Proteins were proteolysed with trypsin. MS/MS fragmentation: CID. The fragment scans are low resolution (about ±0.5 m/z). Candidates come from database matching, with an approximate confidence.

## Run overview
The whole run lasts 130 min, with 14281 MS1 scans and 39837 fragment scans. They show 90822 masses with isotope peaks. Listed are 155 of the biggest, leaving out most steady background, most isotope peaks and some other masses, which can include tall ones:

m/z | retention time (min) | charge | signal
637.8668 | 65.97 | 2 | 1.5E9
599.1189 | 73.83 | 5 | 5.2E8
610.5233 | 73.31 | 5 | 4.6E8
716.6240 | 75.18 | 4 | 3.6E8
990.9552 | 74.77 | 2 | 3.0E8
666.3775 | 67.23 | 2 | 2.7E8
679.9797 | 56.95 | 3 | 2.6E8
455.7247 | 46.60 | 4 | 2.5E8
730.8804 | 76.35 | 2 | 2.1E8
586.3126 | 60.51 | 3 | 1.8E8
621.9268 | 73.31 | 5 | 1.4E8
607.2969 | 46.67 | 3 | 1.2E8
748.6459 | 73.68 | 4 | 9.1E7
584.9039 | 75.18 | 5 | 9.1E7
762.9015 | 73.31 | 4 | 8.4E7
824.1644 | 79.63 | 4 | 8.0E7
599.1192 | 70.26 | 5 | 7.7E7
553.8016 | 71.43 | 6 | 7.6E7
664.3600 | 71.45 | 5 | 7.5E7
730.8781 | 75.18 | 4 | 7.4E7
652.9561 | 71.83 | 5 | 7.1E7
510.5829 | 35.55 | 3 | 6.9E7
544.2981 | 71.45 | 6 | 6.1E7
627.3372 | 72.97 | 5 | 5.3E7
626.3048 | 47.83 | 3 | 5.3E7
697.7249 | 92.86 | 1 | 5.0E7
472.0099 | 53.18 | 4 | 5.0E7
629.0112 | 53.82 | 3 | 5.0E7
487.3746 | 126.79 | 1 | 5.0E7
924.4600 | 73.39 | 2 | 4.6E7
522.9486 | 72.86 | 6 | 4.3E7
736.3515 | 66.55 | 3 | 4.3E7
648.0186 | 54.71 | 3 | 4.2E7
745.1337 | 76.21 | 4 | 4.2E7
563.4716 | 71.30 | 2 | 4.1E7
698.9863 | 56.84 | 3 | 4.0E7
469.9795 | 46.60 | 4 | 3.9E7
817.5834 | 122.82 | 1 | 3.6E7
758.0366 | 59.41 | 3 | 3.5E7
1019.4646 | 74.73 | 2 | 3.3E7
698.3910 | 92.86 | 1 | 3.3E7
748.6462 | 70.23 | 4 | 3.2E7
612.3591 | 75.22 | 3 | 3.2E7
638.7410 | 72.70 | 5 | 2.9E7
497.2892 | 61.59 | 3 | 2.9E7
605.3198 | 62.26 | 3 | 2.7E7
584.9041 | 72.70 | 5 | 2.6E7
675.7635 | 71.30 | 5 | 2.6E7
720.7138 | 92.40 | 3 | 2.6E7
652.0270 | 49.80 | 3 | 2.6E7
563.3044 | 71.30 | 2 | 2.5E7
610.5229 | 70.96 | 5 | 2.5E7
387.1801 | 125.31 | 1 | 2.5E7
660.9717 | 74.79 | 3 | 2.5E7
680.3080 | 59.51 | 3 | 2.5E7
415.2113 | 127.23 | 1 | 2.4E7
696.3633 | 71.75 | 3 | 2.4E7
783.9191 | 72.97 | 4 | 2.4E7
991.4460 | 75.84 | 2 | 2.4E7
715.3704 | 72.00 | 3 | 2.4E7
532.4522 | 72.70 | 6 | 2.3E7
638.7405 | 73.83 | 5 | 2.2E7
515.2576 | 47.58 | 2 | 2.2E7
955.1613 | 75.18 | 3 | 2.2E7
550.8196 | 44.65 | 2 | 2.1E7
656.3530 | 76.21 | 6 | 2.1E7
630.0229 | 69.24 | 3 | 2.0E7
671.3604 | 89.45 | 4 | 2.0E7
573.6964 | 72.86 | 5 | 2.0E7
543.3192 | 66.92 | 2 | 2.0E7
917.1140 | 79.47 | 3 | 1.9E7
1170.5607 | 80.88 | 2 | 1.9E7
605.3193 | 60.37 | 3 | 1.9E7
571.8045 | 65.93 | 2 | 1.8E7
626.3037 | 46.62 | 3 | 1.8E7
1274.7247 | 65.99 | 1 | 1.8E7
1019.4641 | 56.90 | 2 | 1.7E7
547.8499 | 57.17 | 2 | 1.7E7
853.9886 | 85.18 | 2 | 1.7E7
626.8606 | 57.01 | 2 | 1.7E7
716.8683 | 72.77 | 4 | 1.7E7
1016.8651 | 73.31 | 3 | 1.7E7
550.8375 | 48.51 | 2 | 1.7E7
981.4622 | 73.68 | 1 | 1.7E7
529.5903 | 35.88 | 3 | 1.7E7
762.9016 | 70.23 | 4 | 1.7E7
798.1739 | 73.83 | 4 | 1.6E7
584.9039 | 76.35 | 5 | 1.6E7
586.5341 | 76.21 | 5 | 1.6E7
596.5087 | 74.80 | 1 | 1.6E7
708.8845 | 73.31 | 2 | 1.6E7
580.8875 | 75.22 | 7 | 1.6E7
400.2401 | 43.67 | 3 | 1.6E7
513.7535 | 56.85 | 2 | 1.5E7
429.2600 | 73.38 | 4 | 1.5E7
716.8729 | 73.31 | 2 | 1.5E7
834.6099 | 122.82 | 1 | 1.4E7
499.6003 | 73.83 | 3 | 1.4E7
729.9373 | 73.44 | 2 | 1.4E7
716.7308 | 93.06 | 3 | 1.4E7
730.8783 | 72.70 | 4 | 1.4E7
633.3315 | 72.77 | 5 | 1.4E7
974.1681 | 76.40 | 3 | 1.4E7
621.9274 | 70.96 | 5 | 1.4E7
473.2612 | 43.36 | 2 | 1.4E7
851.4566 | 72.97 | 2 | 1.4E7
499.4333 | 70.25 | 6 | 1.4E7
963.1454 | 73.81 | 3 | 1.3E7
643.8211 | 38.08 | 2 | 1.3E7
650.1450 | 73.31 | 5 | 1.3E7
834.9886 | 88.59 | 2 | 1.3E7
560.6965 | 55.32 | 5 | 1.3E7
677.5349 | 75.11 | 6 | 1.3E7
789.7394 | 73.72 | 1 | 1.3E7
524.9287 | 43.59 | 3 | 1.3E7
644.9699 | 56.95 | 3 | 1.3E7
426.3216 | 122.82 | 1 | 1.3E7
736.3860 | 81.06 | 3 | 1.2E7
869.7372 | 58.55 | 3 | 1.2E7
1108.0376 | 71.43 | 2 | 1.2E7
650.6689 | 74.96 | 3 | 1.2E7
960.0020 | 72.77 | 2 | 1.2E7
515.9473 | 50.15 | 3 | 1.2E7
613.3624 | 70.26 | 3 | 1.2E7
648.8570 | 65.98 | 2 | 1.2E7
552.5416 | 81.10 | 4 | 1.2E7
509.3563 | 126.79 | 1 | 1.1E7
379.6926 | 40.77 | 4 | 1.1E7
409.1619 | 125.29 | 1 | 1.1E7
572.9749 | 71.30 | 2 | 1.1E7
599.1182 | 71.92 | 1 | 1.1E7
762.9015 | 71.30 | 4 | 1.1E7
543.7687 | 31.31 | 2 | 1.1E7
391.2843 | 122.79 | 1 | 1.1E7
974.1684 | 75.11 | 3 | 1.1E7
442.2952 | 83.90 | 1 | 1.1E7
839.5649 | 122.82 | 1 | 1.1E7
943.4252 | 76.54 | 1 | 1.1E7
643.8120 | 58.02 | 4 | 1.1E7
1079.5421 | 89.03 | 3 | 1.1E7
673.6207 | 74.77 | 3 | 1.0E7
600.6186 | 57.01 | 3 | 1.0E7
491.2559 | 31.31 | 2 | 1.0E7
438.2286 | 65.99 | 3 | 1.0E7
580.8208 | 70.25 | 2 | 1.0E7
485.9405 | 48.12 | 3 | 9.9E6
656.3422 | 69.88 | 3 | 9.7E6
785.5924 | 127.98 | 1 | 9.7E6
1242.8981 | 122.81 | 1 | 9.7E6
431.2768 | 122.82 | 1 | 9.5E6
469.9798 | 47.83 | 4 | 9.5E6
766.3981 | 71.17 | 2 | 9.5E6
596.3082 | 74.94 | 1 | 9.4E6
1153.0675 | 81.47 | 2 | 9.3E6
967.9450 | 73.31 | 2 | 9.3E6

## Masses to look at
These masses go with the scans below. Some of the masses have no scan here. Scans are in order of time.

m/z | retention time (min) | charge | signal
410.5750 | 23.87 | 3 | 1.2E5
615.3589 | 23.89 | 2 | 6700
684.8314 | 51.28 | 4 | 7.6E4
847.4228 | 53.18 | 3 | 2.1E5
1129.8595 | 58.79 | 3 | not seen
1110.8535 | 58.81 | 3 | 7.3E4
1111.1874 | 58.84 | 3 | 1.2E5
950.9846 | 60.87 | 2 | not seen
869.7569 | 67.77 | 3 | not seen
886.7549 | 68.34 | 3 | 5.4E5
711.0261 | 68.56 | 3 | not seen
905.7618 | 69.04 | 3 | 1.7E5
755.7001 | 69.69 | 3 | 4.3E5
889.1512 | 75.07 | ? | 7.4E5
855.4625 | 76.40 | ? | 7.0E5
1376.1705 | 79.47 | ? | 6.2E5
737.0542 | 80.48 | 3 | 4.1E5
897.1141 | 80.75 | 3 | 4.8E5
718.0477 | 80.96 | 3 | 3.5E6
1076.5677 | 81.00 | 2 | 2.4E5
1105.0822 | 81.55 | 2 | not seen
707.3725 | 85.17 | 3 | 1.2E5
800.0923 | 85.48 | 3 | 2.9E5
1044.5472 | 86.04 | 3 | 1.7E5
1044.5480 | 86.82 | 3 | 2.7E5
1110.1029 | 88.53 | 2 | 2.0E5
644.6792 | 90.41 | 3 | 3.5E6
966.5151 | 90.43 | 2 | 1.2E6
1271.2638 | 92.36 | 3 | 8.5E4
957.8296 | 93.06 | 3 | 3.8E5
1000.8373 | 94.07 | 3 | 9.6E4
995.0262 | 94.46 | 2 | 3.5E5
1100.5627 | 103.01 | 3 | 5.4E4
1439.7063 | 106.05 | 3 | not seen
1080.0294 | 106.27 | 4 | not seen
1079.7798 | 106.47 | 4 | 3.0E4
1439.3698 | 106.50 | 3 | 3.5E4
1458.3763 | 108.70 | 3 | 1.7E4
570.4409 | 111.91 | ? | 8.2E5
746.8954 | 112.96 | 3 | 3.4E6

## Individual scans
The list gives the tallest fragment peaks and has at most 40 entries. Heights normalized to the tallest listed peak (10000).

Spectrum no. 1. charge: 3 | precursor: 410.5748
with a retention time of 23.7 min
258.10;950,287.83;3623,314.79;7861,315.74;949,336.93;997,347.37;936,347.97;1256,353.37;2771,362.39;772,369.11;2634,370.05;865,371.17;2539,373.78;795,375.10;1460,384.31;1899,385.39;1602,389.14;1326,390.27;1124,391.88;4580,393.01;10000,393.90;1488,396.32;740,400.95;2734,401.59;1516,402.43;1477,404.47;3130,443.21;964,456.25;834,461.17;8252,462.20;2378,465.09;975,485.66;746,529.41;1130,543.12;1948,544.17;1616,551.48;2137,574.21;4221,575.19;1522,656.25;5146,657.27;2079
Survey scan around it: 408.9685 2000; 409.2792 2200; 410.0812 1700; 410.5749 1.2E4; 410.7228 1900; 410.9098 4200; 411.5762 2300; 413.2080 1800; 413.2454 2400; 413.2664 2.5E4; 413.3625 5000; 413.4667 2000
Candidate peptides:
  GDKELLIGKEK [0.99]
Ion assignments: 461.17 y4+, 656.25 b6+, 391.88 y10+++ or y7-H2O++, 574.21 y5+, 287.83 y5++, 404.47 prec-H2O+++, 400.95 y7++, 462.20 y4+ isotope, 657.27 b6+ isotope, 543.12 b5+, 575.19 y5+ isotope, 529.41 y9++, 443.21 y4-H2O+

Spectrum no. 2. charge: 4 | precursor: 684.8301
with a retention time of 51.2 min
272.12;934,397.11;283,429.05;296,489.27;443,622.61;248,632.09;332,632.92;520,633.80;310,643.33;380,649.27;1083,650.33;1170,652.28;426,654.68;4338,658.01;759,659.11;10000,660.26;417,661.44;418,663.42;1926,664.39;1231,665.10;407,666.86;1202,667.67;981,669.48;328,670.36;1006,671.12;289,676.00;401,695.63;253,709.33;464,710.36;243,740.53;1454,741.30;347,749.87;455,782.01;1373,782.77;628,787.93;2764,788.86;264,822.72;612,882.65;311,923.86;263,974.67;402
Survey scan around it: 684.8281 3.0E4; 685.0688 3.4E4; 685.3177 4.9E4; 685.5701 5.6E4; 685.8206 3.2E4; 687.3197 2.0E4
Candidate peptides:
  AQRYEYNRYNQLYTYGYGSVAR at M+1 [0.60]
Ion assignments: 709.33 y7+, 489.27 y5+, 652.28 y6+, 710.36 y7+ isotope

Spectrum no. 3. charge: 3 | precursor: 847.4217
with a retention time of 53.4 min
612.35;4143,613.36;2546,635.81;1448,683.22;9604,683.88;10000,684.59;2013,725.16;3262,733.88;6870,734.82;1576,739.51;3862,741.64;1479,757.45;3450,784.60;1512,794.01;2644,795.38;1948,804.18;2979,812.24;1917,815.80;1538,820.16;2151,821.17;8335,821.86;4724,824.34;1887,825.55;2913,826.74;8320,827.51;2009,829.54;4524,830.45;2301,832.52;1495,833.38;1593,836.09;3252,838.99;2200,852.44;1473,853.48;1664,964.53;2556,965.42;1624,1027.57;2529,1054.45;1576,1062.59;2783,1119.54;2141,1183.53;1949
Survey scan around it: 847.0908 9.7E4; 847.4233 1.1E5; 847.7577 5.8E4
Candidate peptides:
  LRNIELIC[+57.0215]Q[+0.9840]ENEGENDPVLQR [0.15]
  LRNIELIC[+57.0215]QEN[+0.9840]EGENDPVLQR [0.15]
  LRNIELIC[+57.0215]QENEGENDPVLQR at M+1 [0.10]
Ion assignments for the first candidate: 683.88 b11-H2O++, 612.35 y5+, 739.51 b6+, 757.45 b12++, 1027.57 y9+, 1119.54 b19++, 1183.53 b20++, 852.44 b7+, 635.81 y11++ or b10++

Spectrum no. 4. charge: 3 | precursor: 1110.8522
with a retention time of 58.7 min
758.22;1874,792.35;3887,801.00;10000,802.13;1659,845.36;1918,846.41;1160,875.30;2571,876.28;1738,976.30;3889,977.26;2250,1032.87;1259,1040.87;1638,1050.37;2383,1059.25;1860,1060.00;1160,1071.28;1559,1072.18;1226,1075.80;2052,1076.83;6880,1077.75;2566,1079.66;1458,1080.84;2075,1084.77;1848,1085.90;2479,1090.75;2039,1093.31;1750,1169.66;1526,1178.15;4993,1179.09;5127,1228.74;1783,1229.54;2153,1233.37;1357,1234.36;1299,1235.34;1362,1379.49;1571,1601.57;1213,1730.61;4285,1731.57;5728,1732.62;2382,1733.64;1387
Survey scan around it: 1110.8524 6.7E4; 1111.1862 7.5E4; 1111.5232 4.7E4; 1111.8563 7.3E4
Candidate peptides:
  KSSVDIQSPEGGDNSVPLSSIEQTPNEESSNV [0.60]
Ion assignments: 801.00 b16++, 1731.57 y16+ isotope, 1178.15 b23++, 1730.61 y16+, 976.30 y9+, 792.35 b16-NH3++ or b16-H2O++, 875.30 y8+, 977.26 y9+ isotope, 845.36 b8+, 758.22 b7+, 1228.74 b24++, 876.28 y8+ isotope, 1040.87 b21-NH3++ or b21-H2O++, 1071.28 b10+, 1233.37 y11+, 1234.36 y11+ isotope, 1072.18 b10+ isotope, 846.41 b8+ isotope

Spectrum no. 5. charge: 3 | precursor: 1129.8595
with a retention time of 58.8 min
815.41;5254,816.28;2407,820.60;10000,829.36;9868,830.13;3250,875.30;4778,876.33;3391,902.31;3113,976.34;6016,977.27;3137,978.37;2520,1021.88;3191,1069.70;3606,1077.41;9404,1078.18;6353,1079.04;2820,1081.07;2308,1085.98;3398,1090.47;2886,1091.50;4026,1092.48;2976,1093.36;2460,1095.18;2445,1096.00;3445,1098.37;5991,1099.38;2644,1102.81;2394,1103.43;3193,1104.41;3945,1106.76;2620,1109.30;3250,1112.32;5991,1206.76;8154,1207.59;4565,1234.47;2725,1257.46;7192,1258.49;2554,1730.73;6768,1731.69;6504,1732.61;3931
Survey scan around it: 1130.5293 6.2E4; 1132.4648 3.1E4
Candidate peptides:
  [+57.0215]-KSSVDIQSPEGGDNSVPLSSIEQTPNEESSNV [0.35]
Ion assignments: 829.36 b16++, 1206.76 b23++, 1257.46 b24++, 1730.73 y16+, 1731.69 y16+ isotope, 976.34 y9+, 815.41 b7+, 875.30 y8+, 1104.41 y10+, 876.33 y8+ isotope, 1021.88 b20++, 977.27 y9+ isotope, 902.31 b8+, 1234.47 y24-H2O++, 816.28 b7+ isotope

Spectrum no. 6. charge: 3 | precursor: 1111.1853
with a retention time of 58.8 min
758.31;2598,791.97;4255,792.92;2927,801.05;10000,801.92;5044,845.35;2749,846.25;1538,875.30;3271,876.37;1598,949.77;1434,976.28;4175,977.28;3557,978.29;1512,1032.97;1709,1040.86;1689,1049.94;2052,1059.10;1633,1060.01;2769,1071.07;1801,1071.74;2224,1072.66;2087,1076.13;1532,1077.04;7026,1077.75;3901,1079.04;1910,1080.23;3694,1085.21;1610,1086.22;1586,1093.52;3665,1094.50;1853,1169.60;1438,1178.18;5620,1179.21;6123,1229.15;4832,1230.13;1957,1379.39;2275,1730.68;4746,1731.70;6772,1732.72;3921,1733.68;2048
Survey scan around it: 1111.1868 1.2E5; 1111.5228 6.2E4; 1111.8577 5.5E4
Candidate peptides:
  KSSVDIQSPEGGDN[+0.9840]SVPLSSIEQTPNEESSNV [0.35]
  KSSVDIQSPEGGDNSVPLSSIEQTPNEESSNV at M+1 [0.20]
  KSSVDIQ[+0.9840]SPEGGDNSVPLSSIEQTPNEESSNV [0.05]
  KSSVDIQSPEGGDNSVPLSSIEQ[+0.9840]TPNEESSNV [0.05]
Ion assignments for the first candidate: 801.05 b16++, 1229.15 b24++, 1730.68 y16+, 976.28 y9+, 875.30 y8+, 845.35 b8+, 758.31 b7+, 1049.94 b21++, 1040.86 b21-H2O++, 876.37 y8+ isotope, 846.25 b8+ isotope, 1169.60 b23-H2O++, 949.77 b19++

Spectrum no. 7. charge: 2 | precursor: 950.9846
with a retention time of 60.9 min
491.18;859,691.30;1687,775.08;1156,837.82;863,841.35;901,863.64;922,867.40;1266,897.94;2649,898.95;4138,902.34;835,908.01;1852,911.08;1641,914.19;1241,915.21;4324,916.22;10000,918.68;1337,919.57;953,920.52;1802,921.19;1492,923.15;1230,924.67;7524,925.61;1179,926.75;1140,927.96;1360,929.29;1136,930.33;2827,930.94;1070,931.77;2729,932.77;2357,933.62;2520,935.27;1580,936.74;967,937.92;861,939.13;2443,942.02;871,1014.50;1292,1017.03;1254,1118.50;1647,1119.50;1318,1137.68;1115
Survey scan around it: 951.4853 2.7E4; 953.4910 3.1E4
Candidate peptides:
  [+57.0215]-GLQDALQGQELSLGEASK [0.35]
Ion assignments: 933.62 y9+, 691.30 y7+, 1118.50 y11+, 1119.50 y11+ isotope, 942.02 prec-H2O++, 491.18 y5+

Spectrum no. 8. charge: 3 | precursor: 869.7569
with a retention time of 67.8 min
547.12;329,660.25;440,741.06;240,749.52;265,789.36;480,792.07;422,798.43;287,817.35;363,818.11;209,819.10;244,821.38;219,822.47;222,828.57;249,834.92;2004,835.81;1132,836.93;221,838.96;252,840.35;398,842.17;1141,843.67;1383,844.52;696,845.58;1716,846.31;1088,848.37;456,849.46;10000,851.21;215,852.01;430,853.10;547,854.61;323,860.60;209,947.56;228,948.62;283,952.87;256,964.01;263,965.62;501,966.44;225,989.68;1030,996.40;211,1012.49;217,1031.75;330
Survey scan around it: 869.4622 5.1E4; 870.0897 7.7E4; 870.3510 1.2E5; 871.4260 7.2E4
Candidate peptides:
  QAQVKENENVIN[+0.9840]EYSSILEDQR [0.20]
  QAQVKENEN[+0.9840]VINEYSSILEDQR [0.20]
  QAQVKEN[+0.9840]ENVINEYSSILEDQR [0.15]
  QAQ[+0.9840]VKENENVINEYSSILEDQR [0.05]
Ion assignments for the first candidate: 660.25 y5+, 547.12 y4+, 798.43 b7+, 947.56 y8+

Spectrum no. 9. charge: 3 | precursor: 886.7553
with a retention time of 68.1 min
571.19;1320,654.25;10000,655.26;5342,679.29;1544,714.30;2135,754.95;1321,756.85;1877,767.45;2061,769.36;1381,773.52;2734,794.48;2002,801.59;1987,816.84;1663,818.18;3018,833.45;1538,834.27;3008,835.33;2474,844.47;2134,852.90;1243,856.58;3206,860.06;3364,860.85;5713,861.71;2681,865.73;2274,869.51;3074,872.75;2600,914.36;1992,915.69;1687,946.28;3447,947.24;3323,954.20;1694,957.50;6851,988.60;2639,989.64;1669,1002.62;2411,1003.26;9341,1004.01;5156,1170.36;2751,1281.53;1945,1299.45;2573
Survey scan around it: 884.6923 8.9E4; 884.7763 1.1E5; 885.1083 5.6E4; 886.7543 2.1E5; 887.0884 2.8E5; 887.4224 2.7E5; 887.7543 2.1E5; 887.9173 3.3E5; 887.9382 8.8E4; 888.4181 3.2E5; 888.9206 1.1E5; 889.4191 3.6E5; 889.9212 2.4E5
Candidate peptides:
  YIVDADDRSGEYSC[+57.0215]IFLPEPVGR [0.60]
Ion assignments: 654.25 y6+, 1003.26 b17++, 655.26 y6+ isotope, 946.28 b16++, 872.75 b15++, 767.45 y7+, 914.36 y8+

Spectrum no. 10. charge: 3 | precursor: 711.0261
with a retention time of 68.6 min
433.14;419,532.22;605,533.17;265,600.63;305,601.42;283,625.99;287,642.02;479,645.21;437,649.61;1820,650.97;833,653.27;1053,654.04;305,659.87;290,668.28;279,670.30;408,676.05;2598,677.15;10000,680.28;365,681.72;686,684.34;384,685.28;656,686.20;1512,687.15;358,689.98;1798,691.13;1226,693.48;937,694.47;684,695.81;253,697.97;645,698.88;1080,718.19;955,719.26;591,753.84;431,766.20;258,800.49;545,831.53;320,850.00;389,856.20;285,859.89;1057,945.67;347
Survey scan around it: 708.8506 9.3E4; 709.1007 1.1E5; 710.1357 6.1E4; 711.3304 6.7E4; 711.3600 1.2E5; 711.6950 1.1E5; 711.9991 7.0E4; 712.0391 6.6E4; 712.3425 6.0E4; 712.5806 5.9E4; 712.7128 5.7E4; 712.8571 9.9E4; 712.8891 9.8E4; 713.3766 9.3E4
Candidate peptides:
  LQISRDLEDETLWVEER [0.90]
Ion assignments: 653.27 y10++, 718.19 y5+, 650.97 b11++, 532.22 y4+, 800.49 b13++, 433.14 y3+, 850.00 b14++, 831.53 y6+, 533.17 y4+ isotope

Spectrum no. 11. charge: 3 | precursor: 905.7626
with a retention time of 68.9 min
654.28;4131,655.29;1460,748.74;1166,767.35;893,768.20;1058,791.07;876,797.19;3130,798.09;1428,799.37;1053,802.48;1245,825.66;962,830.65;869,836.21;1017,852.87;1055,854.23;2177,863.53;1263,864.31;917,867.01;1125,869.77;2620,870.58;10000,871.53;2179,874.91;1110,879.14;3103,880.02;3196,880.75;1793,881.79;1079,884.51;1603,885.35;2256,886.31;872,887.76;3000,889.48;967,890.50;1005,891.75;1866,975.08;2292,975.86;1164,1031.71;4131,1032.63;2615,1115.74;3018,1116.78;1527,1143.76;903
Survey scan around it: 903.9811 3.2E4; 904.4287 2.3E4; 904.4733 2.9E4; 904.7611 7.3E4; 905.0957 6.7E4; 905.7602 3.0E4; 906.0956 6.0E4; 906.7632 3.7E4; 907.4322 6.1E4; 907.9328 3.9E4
Candidate peptides: no peptide assigned

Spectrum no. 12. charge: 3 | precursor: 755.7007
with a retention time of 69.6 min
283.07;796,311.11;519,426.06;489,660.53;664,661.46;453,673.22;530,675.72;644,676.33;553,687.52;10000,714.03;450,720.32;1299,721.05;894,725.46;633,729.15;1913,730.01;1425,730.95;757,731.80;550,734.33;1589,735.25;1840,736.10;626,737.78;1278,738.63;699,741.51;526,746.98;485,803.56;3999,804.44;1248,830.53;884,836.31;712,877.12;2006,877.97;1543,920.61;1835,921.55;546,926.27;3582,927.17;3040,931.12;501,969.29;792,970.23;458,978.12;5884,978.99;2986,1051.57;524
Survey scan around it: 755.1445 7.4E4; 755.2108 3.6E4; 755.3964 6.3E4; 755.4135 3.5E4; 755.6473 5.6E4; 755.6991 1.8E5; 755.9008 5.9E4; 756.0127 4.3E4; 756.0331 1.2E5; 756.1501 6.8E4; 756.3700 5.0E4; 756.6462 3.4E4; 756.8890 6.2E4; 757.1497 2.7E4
Candidate peptides:
  YFDSFGDLSSASAIMGNAK[+57.0215]VK [0.20]
  YFDSFGDLSSASAIM[+57.0215]GNAKVK [0.15]
Ion assignments for the first candidate: 978.12 y19++, 803.56 y16++, 877.12 y17++, 920.61 y18++, 283.07 a2+, 673.22 y6+, 311.11 b2+, 426.06 b3+

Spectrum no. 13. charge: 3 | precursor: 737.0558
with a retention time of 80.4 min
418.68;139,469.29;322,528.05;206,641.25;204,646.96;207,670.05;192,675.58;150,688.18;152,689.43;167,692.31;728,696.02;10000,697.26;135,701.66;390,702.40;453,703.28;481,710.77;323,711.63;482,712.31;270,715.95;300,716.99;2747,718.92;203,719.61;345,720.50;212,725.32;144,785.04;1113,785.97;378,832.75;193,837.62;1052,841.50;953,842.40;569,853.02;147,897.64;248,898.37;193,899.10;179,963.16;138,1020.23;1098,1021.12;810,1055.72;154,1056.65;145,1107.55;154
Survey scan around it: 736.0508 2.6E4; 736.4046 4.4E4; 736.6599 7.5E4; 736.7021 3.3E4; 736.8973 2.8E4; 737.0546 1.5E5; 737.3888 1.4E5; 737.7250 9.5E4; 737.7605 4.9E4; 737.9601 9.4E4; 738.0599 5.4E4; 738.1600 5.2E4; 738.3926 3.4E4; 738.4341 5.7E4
Candidate peptides:
  VADELLFEELLTPEGAH[+57.0215]IR [0.55]
  VADELLFEELLTPE[+57.0215]GAHIR [0.15]
Ion assignments for the first candidate: 785.04 y13++, 1020.23 y17++, 841.50 y14++, 711.63 y12++, 702.40 y12-H2O++, 646.96 y11++, 641.25 b6+

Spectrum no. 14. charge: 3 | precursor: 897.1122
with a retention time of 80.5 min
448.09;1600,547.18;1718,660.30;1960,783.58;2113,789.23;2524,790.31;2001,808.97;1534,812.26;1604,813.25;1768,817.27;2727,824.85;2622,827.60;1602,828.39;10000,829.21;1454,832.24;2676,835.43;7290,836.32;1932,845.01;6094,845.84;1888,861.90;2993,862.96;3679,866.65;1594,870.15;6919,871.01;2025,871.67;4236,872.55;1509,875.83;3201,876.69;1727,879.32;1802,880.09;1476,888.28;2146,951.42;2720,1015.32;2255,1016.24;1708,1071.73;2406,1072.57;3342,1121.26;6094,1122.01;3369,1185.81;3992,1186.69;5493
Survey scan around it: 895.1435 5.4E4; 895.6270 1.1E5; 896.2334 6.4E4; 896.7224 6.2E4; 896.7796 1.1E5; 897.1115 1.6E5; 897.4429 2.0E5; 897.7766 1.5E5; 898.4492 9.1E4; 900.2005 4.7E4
Candidate peptides:
  N[+0.9840]GFEPASLKEEVGEEAIVELVEN[+0.9840]GK [0.75]
  NGFEPASLKEEVGEEAIVELVEN[+0.9840]GK at M+1 [0.10]
Ion assignments for the first candidate: 845.01 b16++, 1121.26 y21++, 1185.81 y22++ or b22++, 1122.01 b21++, 1072.57 y10+ or y20++, 817.27 b8+, 951.42 b18++, 789.23 y7+, 1015.32 b19++, 888.28 y8+, 660.30 y6+, 547.18 y5+, 448.09 y4+

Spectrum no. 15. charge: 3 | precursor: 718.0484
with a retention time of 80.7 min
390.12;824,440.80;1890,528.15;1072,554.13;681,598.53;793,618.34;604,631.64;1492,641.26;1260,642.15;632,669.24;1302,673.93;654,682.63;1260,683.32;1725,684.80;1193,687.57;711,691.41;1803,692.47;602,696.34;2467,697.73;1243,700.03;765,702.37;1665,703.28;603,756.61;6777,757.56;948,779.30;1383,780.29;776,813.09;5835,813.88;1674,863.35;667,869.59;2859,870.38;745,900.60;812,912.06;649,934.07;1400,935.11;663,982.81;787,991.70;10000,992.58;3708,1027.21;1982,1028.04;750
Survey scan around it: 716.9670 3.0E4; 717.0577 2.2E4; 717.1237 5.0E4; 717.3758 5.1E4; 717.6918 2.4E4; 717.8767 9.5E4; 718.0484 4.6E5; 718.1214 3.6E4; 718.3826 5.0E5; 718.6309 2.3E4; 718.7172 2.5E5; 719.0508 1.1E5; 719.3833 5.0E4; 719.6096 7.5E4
Candidate peptides:
  VADELLFEELLTPEGAHIR [0.99]
Ion assignments: 991.70 y17++, 756.61 y13++, 813.09 y14++, 869.59 y15++, 1027.21 y18++, 440.80 y8++, 683.32 y12++, 934.07 y16++, 779.30 y7+, 641.26 b6+, 528.15 b5+, 390.12 y7++, 780.29 y7+ isotope, 687.57 b12++, 554.13 y10++, 863.35 y8-NH3+, 673.93 y12-H2O++, 642.15 b6+ isotope, 618.34 y11++

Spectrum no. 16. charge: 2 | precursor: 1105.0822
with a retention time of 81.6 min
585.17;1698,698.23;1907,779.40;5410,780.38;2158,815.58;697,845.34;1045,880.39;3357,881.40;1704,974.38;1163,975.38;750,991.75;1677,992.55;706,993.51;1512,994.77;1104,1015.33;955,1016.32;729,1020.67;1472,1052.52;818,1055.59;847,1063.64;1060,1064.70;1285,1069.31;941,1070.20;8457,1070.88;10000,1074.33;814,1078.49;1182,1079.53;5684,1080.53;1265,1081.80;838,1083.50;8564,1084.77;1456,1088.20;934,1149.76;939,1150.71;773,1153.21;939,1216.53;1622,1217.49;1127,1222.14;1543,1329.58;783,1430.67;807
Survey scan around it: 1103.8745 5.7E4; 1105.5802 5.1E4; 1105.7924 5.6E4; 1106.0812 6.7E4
Candidate peptides:
  [+57.0215]-VADELLFEELLTPEGAHIR [0.35]
Ion assignments: 779.40 y7+, 880.39 y8+, 780.38 y7+ isotope, 698.23 b6+, 881.40 y8+ isotope, 585.17 b5+, 1216.53 b10+, 993.51 y9+, 974.38 b8+, 1217.49 b10+ isotope, 845.34 b7+, 1430.67 b12+, 1329.58 b11+

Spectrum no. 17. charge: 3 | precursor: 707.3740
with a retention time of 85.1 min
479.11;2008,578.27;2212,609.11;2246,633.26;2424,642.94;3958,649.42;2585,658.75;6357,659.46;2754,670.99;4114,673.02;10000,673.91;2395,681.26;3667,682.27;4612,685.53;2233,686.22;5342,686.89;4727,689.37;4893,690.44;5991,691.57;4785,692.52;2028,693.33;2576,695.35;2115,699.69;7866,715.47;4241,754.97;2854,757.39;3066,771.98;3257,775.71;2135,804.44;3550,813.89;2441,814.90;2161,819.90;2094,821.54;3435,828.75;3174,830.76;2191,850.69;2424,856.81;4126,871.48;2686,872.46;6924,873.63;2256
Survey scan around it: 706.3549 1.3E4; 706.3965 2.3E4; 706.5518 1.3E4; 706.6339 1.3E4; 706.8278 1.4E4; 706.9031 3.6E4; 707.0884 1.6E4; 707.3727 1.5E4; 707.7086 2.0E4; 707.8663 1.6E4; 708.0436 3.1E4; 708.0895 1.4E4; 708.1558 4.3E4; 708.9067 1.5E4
Candidate peptides:
  M[+15.9949]LQEDELRDAVLLVFANK [0.35]
  [+57.0215]-M[+15.9949]LAEDELRDAVLLVFANK [0.15]
  M[+15.9949]LAED[+57.0215]ELRDAVLLVFANK [0.10]
Ion assignments for the first candidate: 658.75 b11++ or y17+++, 715.47 b12++, 804.44 y7+, 821.54 b14++, 771.98 b13++, 633.26 b5+, 578.27 y5+, 479.11 y4+

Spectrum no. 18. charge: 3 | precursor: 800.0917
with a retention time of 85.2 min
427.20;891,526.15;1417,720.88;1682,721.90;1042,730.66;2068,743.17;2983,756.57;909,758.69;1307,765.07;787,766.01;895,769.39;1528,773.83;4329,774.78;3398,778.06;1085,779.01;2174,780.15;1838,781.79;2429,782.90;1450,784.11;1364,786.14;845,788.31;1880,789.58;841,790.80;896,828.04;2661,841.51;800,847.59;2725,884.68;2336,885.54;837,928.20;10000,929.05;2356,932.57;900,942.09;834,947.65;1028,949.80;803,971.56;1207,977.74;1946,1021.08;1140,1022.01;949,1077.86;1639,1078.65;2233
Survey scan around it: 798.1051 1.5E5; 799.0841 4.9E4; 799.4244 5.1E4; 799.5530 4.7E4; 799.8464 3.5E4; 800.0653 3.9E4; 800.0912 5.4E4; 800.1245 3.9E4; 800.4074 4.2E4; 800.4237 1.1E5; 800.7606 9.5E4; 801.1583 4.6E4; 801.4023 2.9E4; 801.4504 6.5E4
Candidate peptides:
  [+57.0215]-ADNSVSLTIPLLYDAELHLTR [0.20]
  AD[+57.0215]NSVSLTIPLLYDAELHLTR [0.15]
Ion assignments for the first candidate: 928.20 y16++, 828.04 y14++, 884.68 y15++, 977.74 y17++, 720.88 y12++, 526.15 y4+ or b5-H2O+, 1021.08 y18++, 427.20 b4-H2O+

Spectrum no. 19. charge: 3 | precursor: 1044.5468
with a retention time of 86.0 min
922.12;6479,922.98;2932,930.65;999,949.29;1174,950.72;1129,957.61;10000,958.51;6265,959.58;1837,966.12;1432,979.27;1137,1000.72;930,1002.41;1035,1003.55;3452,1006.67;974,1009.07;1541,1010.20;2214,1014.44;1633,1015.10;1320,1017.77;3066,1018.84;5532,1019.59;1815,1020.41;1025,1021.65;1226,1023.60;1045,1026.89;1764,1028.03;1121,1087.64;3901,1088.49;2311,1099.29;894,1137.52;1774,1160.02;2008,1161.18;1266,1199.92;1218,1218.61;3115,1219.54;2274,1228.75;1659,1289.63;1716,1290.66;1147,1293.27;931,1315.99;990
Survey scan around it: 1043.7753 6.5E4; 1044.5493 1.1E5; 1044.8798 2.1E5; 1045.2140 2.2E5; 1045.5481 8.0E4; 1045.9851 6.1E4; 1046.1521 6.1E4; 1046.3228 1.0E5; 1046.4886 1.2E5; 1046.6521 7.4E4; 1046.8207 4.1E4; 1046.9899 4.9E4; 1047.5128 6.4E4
Candidate peptides:
  TAELSPFIVFIAPTDQGTQTE[+57.0215]ALQQLQK [0.25]
  TAELSPFIVFIAPTD[+57.0215]QGTQTEALQQLQK [0.05]
Ion assignments for the first candidate: 957.61 y17++, 922.12 y16++, 1087.64 y19++, 1218.61 b11+, 1219.54 b11+ isotope, 1289.63 b12+, 1014.44 y8+, 1009.07 b19++, 1290.66 b12+ isotope

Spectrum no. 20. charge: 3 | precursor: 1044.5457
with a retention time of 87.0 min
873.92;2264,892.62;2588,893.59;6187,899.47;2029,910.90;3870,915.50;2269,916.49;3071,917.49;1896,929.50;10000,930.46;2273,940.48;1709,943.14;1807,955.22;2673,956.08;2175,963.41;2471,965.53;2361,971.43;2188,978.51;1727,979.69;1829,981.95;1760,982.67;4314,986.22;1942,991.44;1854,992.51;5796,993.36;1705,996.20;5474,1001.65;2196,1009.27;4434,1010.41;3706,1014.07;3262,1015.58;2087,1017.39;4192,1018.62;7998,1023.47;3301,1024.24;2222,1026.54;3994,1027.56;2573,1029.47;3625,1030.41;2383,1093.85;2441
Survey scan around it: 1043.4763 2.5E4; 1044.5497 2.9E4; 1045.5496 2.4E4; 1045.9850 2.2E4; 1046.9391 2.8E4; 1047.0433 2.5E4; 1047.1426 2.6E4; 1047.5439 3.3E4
Candidate peptides:
  [+57.0215]-TAELSPFIVFIAPTDQGTQTEALQQLQK [0.40]
Ion assignments: 893.59 y16++, 916.49 b8+, 1015.58 b9+, 917.49 b8+ isotope

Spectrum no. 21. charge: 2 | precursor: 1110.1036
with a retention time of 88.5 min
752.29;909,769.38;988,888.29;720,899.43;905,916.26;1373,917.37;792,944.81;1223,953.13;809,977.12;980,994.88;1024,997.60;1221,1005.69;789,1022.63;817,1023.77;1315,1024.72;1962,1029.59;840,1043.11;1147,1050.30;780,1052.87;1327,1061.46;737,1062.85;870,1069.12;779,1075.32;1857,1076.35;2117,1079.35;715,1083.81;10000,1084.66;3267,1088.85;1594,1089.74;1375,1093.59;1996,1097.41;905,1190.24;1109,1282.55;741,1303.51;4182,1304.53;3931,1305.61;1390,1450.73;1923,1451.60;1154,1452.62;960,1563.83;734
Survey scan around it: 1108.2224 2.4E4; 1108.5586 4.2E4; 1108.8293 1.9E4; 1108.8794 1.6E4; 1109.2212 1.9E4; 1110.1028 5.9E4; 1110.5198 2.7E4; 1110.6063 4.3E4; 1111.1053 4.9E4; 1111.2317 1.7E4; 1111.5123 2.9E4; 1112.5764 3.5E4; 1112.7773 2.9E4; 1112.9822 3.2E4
Candidate peptides:
  SLLEVNLFPQETLFLQAKE [0.60]
Ion assignments: 1303.51 y11+, 1304.53 y11+ isotope, 1450.73 y12+, 916.26 b8+, 1451.60 y12+ isotope, 769.38 b7+, 752.29 b7-NH3+, 899.43 b8-NH3+, 917.37 b8+ isotope, 1061.46 y9-NH3+, 1563.83 y13+, 888.29 a8+

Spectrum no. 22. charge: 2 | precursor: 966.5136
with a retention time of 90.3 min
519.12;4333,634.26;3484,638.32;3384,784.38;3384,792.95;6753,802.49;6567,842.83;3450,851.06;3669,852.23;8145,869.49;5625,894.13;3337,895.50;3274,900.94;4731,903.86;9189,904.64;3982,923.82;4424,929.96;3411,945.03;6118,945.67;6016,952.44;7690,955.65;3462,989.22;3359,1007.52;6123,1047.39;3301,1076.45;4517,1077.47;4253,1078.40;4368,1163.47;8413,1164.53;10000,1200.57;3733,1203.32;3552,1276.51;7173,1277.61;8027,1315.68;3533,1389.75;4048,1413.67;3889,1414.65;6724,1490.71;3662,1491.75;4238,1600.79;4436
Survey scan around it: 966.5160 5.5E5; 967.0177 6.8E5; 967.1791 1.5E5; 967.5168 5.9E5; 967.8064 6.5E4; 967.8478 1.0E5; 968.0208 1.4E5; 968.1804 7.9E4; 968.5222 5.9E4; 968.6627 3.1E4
Candidate peptides:
  NDVLTLLSSINKDWWK [0.99]
Ion assignments: 1163.47 y9+, 1276.51 y10+, 802.49 y13++, 1076.45 y8+, 519.12 y3+, 1491.75 y12+ isotope, 1389.75 y11+, 1413.67 b13+, 1490.71 y12+, 634.26 y4+

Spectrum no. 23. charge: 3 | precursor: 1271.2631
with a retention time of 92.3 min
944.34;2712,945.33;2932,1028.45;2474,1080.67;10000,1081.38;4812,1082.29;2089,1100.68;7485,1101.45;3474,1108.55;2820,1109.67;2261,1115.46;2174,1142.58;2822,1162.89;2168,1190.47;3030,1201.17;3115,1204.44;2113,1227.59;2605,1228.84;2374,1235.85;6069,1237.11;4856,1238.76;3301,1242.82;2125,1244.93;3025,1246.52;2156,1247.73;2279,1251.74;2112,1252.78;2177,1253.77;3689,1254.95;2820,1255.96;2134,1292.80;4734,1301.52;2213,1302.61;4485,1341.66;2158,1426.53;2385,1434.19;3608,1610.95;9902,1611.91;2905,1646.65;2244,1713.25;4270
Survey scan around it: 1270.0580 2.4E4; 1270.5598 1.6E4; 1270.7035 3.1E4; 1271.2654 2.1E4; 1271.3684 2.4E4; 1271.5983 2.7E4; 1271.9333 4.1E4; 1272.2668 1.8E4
Candidate peptides:
  DSEQVDSWMSRQEAFLENEDLGNSVGSVEALLQK at M+1 [0.35]
  DSEQVDSWMSRQEAFLEN[+0.9840]EDLGNSVGSVEALLQK [0.05]
  DSEQVDSWMSRQEAFLENEDLGN[+0.9840]SVGSVEALLQK [0.05]
Ion assignments for the first candidate: 1081.38 y20++, 1434.19 b25++, 1244.93 y12+, 944.34 y9+, 1227.59 y12-NH3+, 1646.65 b30-H2O++, 1301.52 y13+, 1246.52 b21-H2O++

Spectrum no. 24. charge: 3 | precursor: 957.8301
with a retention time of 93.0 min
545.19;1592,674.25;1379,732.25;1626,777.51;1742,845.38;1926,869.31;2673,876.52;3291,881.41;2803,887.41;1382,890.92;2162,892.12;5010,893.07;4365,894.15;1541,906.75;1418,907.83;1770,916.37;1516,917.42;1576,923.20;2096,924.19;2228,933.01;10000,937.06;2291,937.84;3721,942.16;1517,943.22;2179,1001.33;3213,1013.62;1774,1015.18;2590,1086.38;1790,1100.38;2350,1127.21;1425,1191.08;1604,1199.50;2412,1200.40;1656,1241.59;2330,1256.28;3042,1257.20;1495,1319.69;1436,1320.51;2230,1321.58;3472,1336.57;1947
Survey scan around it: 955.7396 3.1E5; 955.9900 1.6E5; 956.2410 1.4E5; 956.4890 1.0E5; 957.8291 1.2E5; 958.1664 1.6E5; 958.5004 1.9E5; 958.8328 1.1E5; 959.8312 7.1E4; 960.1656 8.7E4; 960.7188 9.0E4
Candidate peptides:
  [+57.0215]-GYLTEQVNQDLPKEVLAELEALEGR [0.30]
Ion assignments: 1256.28 b22++, 1199.50 y11+ or b21++, 1100.38 y10+, 1241.59 y22++, 943.22 b16++, 777.51 y14++, 732.25 b6-NH3+, 545.19 y5+, 916.37 y8+, 674.25 y6+

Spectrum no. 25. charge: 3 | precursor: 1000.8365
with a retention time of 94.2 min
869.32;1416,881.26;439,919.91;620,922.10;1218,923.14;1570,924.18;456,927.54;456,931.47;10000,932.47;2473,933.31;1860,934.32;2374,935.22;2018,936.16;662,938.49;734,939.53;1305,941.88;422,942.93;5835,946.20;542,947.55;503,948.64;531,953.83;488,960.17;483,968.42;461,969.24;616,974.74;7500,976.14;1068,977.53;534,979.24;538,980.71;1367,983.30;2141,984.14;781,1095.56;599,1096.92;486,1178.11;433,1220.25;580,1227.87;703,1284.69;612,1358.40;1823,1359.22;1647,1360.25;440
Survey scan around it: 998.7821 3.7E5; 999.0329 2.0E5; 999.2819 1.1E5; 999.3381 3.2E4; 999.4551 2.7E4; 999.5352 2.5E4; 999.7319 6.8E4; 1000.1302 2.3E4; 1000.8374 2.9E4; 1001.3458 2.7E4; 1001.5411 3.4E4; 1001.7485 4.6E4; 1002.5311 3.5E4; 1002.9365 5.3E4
Candidate peptides:
  NAVFNTYYALAVSAVTATSMSALSHPQGK at M+1 [0.50]
Ion assignments: 1358.40 y26++, 922.10 y19++, 1227.87 y24++, 1284.69 y25++, 1095.56 y22++

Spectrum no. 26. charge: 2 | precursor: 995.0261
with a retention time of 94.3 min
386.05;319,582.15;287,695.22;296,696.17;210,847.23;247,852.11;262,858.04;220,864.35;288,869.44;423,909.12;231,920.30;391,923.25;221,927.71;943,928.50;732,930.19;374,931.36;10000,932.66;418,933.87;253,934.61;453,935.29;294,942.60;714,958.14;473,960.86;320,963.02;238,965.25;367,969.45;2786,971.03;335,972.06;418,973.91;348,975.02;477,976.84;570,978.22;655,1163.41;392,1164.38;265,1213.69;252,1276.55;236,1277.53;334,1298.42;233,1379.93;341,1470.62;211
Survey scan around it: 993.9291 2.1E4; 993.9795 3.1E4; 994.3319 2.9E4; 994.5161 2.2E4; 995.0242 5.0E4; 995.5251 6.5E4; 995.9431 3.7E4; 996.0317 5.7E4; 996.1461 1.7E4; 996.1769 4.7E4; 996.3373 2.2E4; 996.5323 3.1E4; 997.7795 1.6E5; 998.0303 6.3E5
Candidate peptides:
  [+57.0215]-NDVLTLLSSINKDWWK [0.35]
Ion assignments: 386.05 b3+, 852.11 y14++, 1276.55 y10+, 1470.62 b13+

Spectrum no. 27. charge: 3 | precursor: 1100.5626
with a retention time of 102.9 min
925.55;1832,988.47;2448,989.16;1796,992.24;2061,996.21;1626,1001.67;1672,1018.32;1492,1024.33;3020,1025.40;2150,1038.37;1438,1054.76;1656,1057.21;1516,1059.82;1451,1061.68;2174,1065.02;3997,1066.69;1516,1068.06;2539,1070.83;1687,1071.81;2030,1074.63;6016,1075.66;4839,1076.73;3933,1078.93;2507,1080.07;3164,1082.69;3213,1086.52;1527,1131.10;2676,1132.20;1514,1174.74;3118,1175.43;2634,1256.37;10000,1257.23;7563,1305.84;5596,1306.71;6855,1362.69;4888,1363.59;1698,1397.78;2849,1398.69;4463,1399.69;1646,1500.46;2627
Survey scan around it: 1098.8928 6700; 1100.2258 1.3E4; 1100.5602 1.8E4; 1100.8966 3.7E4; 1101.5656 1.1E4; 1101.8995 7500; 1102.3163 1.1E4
Candidate peptides:
  N[+0.9840]GQGFALVYSITAQSTFNDLQDLREQILR at M+1 [0.90]
Ion assignments: 1256.37 y21++, 1074.63 y18++, 1305.84 y22++, 1362.69 y23++, 1398.69 y11+, 1065.02 b20++, 1174.74 y20++, 1024.33 y17++, 1397.78 y24++, 1131.10 y19++, 988.47 y16++, 1399.69 y11+ isotope, 1038.37 b10+

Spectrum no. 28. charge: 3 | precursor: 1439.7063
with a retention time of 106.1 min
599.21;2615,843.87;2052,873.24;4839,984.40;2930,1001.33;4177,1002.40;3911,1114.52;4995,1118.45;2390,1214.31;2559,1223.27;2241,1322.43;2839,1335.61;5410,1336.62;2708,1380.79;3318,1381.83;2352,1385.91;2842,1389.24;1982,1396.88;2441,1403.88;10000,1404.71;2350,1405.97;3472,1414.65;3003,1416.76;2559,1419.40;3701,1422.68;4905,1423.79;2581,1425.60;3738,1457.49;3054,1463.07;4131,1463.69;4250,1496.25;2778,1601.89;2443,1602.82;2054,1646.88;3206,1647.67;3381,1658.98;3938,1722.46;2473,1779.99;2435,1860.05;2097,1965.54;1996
Candidate peptides:
  FLGPEIFFHPEFANPDFTQPISEVVDEVIQNC[+57.0215]PIDVR at M+1 [0.85]
Ion assignments: 1335.61 y23++, 1114.52 y9+, 873.24 y7+, 1001.33 y8+, 1380.79 b24++, 1646.88 b14+, 1457.49 y12+, 984.40 y8-NH3+, 1322.43 b23-H2O++ or b23-NH3++, 599.21 y5+, 1214.31 b21-H2O++ or b21-NH3++, 1722.46 b30++, 1601.89 b28++, 1118.45 b19++, 1223.27 b21++

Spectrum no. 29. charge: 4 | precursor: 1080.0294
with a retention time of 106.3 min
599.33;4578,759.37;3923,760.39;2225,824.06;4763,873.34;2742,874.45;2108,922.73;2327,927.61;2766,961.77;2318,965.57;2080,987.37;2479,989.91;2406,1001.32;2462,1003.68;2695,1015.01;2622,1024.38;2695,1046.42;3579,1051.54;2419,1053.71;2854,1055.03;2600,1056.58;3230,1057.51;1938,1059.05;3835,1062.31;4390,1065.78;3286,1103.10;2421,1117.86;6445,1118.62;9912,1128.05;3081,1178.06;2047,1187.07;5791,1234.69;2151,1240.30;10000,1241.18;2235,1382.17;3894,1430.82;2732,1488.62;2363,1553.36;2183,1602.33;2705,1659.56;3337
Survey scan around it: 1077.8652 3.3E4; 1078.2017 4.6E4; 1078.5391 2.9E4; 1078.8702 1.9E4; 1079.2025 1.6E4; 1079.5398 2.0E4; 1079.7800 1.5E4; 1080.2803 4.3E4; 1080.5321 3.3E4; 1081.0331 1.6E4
Candidate peptides:
  FLGPEIFFHPEFANPDFTQ[+0.9840]PISEVVDEVIQNC[+57.0215]PIDVR [0.30]
  FLGPEIFFHPEFANPDFTQPISEVVDEVIQNC[+57.0215]PIDVR at M+1 [0.20]
  FLGPEIFFHPEFAN[+0.9840]PDFTQPISEVVDEVIQNC[+57.0215]PIDVR [0.20]
Ion assignments for the first candidate: 1118.62 b19++, 824.06 b14++, 599.33 y5+, 759.37 y6+, 873.34 y7+, 1430.82 b25++, 1602.33 b28++, 1003.68 b17++, 1001.32 y8+, 1488.62 b26++, 760.39 y6+ isotope

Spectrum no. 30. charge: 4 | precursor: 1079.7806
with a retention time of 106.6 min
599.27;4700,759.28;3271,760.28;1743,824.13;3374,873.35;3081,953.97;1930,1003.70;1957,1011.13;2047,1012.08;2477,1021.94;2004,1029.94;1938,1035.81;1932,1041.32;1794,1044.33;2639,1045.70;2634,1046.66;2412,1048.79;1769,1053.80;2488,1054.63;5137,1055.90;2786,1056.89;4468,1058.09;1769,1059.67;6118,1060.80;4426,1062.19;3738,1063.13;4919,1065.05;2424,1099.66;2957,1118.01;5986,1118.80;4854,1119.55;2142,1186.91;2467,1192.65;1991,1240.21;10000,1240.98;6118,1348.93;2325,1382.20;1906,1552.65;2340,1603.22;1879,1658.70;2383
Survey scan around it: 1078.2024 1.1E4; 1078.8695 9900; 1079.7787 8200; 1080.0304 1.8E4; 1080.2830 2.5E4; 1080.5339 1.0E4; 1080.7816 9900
Candidate peptides:
  FLGPEIFFHPEFANPDFTQPISEVVDEVIQNC[+57.0215]PIDVR [0.90]
Ion assignments: 1118.01 b19++, 599.27 y5+, 824.13 b14++, 759.28 y6+, 873.35 y7+, 1053.80 b18++, 1658.70 b29++, 1552.65 b27++, 1003.70 b17++, 1041.32 y18++, 760.28 y6+ isotope

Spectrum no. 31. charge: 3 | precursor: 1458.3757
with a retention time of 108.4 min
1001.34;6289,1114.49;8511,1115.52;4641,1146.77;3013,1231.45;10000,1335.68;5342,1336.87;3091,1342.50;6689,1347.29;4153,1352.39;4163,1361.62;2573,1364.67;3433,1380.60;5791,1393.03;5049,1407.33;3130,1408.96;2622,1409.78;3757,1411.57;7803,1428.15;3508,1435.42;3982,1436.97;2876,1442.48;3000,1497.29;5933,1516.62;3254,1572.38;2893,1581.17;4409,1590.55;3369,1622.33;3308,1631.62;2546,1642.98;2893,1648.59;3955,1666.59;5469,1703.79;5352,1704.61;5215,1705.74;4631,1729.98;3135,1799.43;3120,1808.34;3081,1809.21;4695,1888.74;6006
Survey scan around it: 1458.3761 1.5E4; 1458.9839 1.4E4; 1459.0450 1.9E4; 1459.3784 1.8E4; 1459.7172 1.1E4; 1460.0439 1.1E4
Candidate peptides:
  [+57.0215]-FLGPEIFFHPEFANPDFTQPISEVVDEVIQNC[+57.0215]PIDVR [0.25]
  FLGPEIFFH[+57.0215]PEFANPDFTQPISEVVDEVIQNC[+57.0215]PIDVR [0.05]
Ion assignments for the first candidate: 1114.49 y9+, 1342.50 y11+, 1001.34 y8+, 1703.79 b14+, 1335.68 y23++, 1704.61 b14+ isotope, 1393.03 y24++, 1115.52 y9+ isotope, 1581.17 b27++, 1428.15 y25++, 1516.62 b26++, 1808.34 b31++, 1146.77 b19++, 1408.96 b24++

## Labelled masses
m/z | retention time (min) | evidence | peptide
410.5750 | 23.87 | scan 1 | GDKELLIGKEK
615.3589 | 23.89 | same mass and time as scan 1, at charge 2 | GDKELLIGKEK
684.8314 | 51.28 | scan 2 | AQRYEYNRYNQLYTYGYGSVAR at M+1 (uncertain)
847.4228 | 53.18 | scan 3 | LRNIELIC[+57.0215]Q[+0.9840]ENEGENDPVLQR (only a guess)
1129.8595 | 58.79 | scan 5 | [+57.0215]-KSSVDIQSPEGGDNSVPLSSIEQTPNEESSNV (only a guess)
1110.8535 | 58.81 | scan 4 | KSSVDIQSPEGGDNSVPLSSIEQTPNEESSNV (uncertain)
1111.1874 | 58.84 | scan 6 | KSSVDIQSPEGGDN[+0.9840]SVPLSSIEQTPNEESSNV (only a guess)
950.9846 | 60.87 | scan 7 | [+57.0215]-GLQDALQGQELSLGEASK (only a guess)
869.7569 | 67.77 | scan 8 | QAQVKENENVIN[+0.9840]EYSSILEDQR (only a guess)
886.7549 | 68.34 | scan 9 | YIVDADDRSGEYSC[+57.0215]IFLPEPVGR (uncertain)
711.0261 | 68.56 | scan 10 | LQISRDLEDETLWVEER
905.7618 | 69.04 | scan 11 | no label
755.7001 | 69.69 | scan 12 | YFDSFGDLSSASAIMGNAK[+57.0215]VK (only a guess)
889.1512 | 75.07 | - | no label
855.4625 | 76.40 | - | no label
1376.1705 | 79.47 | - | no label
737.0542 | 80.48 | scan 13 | VADELLFEELLTPEGAH[+57.0215]IR (uncertain)
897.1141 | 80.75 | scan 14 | N[+0.9840]GFEPASLKEEVGEEAIVELVEN[+0.9840]GK (uncertain)
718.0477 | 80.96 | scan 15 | VADELLFEELLTPEGAHIR
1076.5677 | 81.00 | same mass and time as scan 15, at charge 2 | VADELLFEELLTPEGAHIR
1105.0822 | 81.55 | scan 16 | [+57.0215]-VADELLFEELLTPEGAHIR (only a guess)
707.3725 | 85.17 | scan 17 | M[+15.9949]LQEDELRDAVLLVFANK (only a guess)
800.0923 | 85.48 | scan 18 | [+57.0215]-ADNSVSLTIPLLYDAELHLTR (only a guess)
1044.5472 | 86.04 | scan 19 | TAELSPFIVFIAPTDQGTQTE[+57.0215]ALQQLQK (only a guess)
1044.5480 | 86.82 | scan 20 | [+57.0215]-TAELSPFIVFIAPTDQGTQTEALQQLQK (only a guess)
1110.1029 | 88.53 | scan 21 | SLLEVNLFPQETLFLQAKE (uncertain)
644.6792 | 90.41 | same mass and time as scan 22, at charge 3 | NDVLTLLSSINKDWWK
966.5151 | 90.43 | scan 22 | NDVLTLLSSINKDWWK
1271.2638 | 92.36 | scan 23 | DSEQVDSWMSRQEAFLENEDLGNSVGSVEALLQK at M+1 (only a guess)
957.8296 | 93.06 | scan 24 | [+57.0215]-GYLTEQVNQDLPKEVLAELEALEGR (only a guess)
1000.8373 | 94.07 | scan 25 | NAVFNTYYALAVSAVTATSMSALSHPQGK at M+1 (uncertain)
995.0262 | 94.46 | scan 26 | [+57.0215]-NDVLTLLSSINKDWWK (only a guess)
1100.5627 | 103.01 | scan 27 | N[+0.9840]GQGFALVYSITAQSTFNDLQDLREQILR at M+1
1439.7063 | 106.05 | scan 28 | FLGPEIFFHPEFANPDFTQPISEVVDEVIQNC[+57.0215]PIDVR at M+1
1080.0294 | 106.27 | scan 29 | FLGPEIFFHPEFANPDFTQ[+0.9840]PISEVVDEVIQNC[+57.0215]PIDVR (only a guess)
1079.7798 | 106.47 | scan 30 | FLGPEIFFHPEFANPDFTQPISEVVDEVIQNC[+57.0215]PIDVR
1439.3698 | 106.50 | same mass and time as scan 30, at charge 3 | FLGPEIFFHPEFANPDFTQPISEVVDEVIQNC[+57.0215]PIDVR
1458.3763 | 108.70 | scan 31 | [+57.0215]-FLGPEIFFHPEFANPDFTQPISEVVDEVIQNC[+57.0215]PIDVR (only a guess)
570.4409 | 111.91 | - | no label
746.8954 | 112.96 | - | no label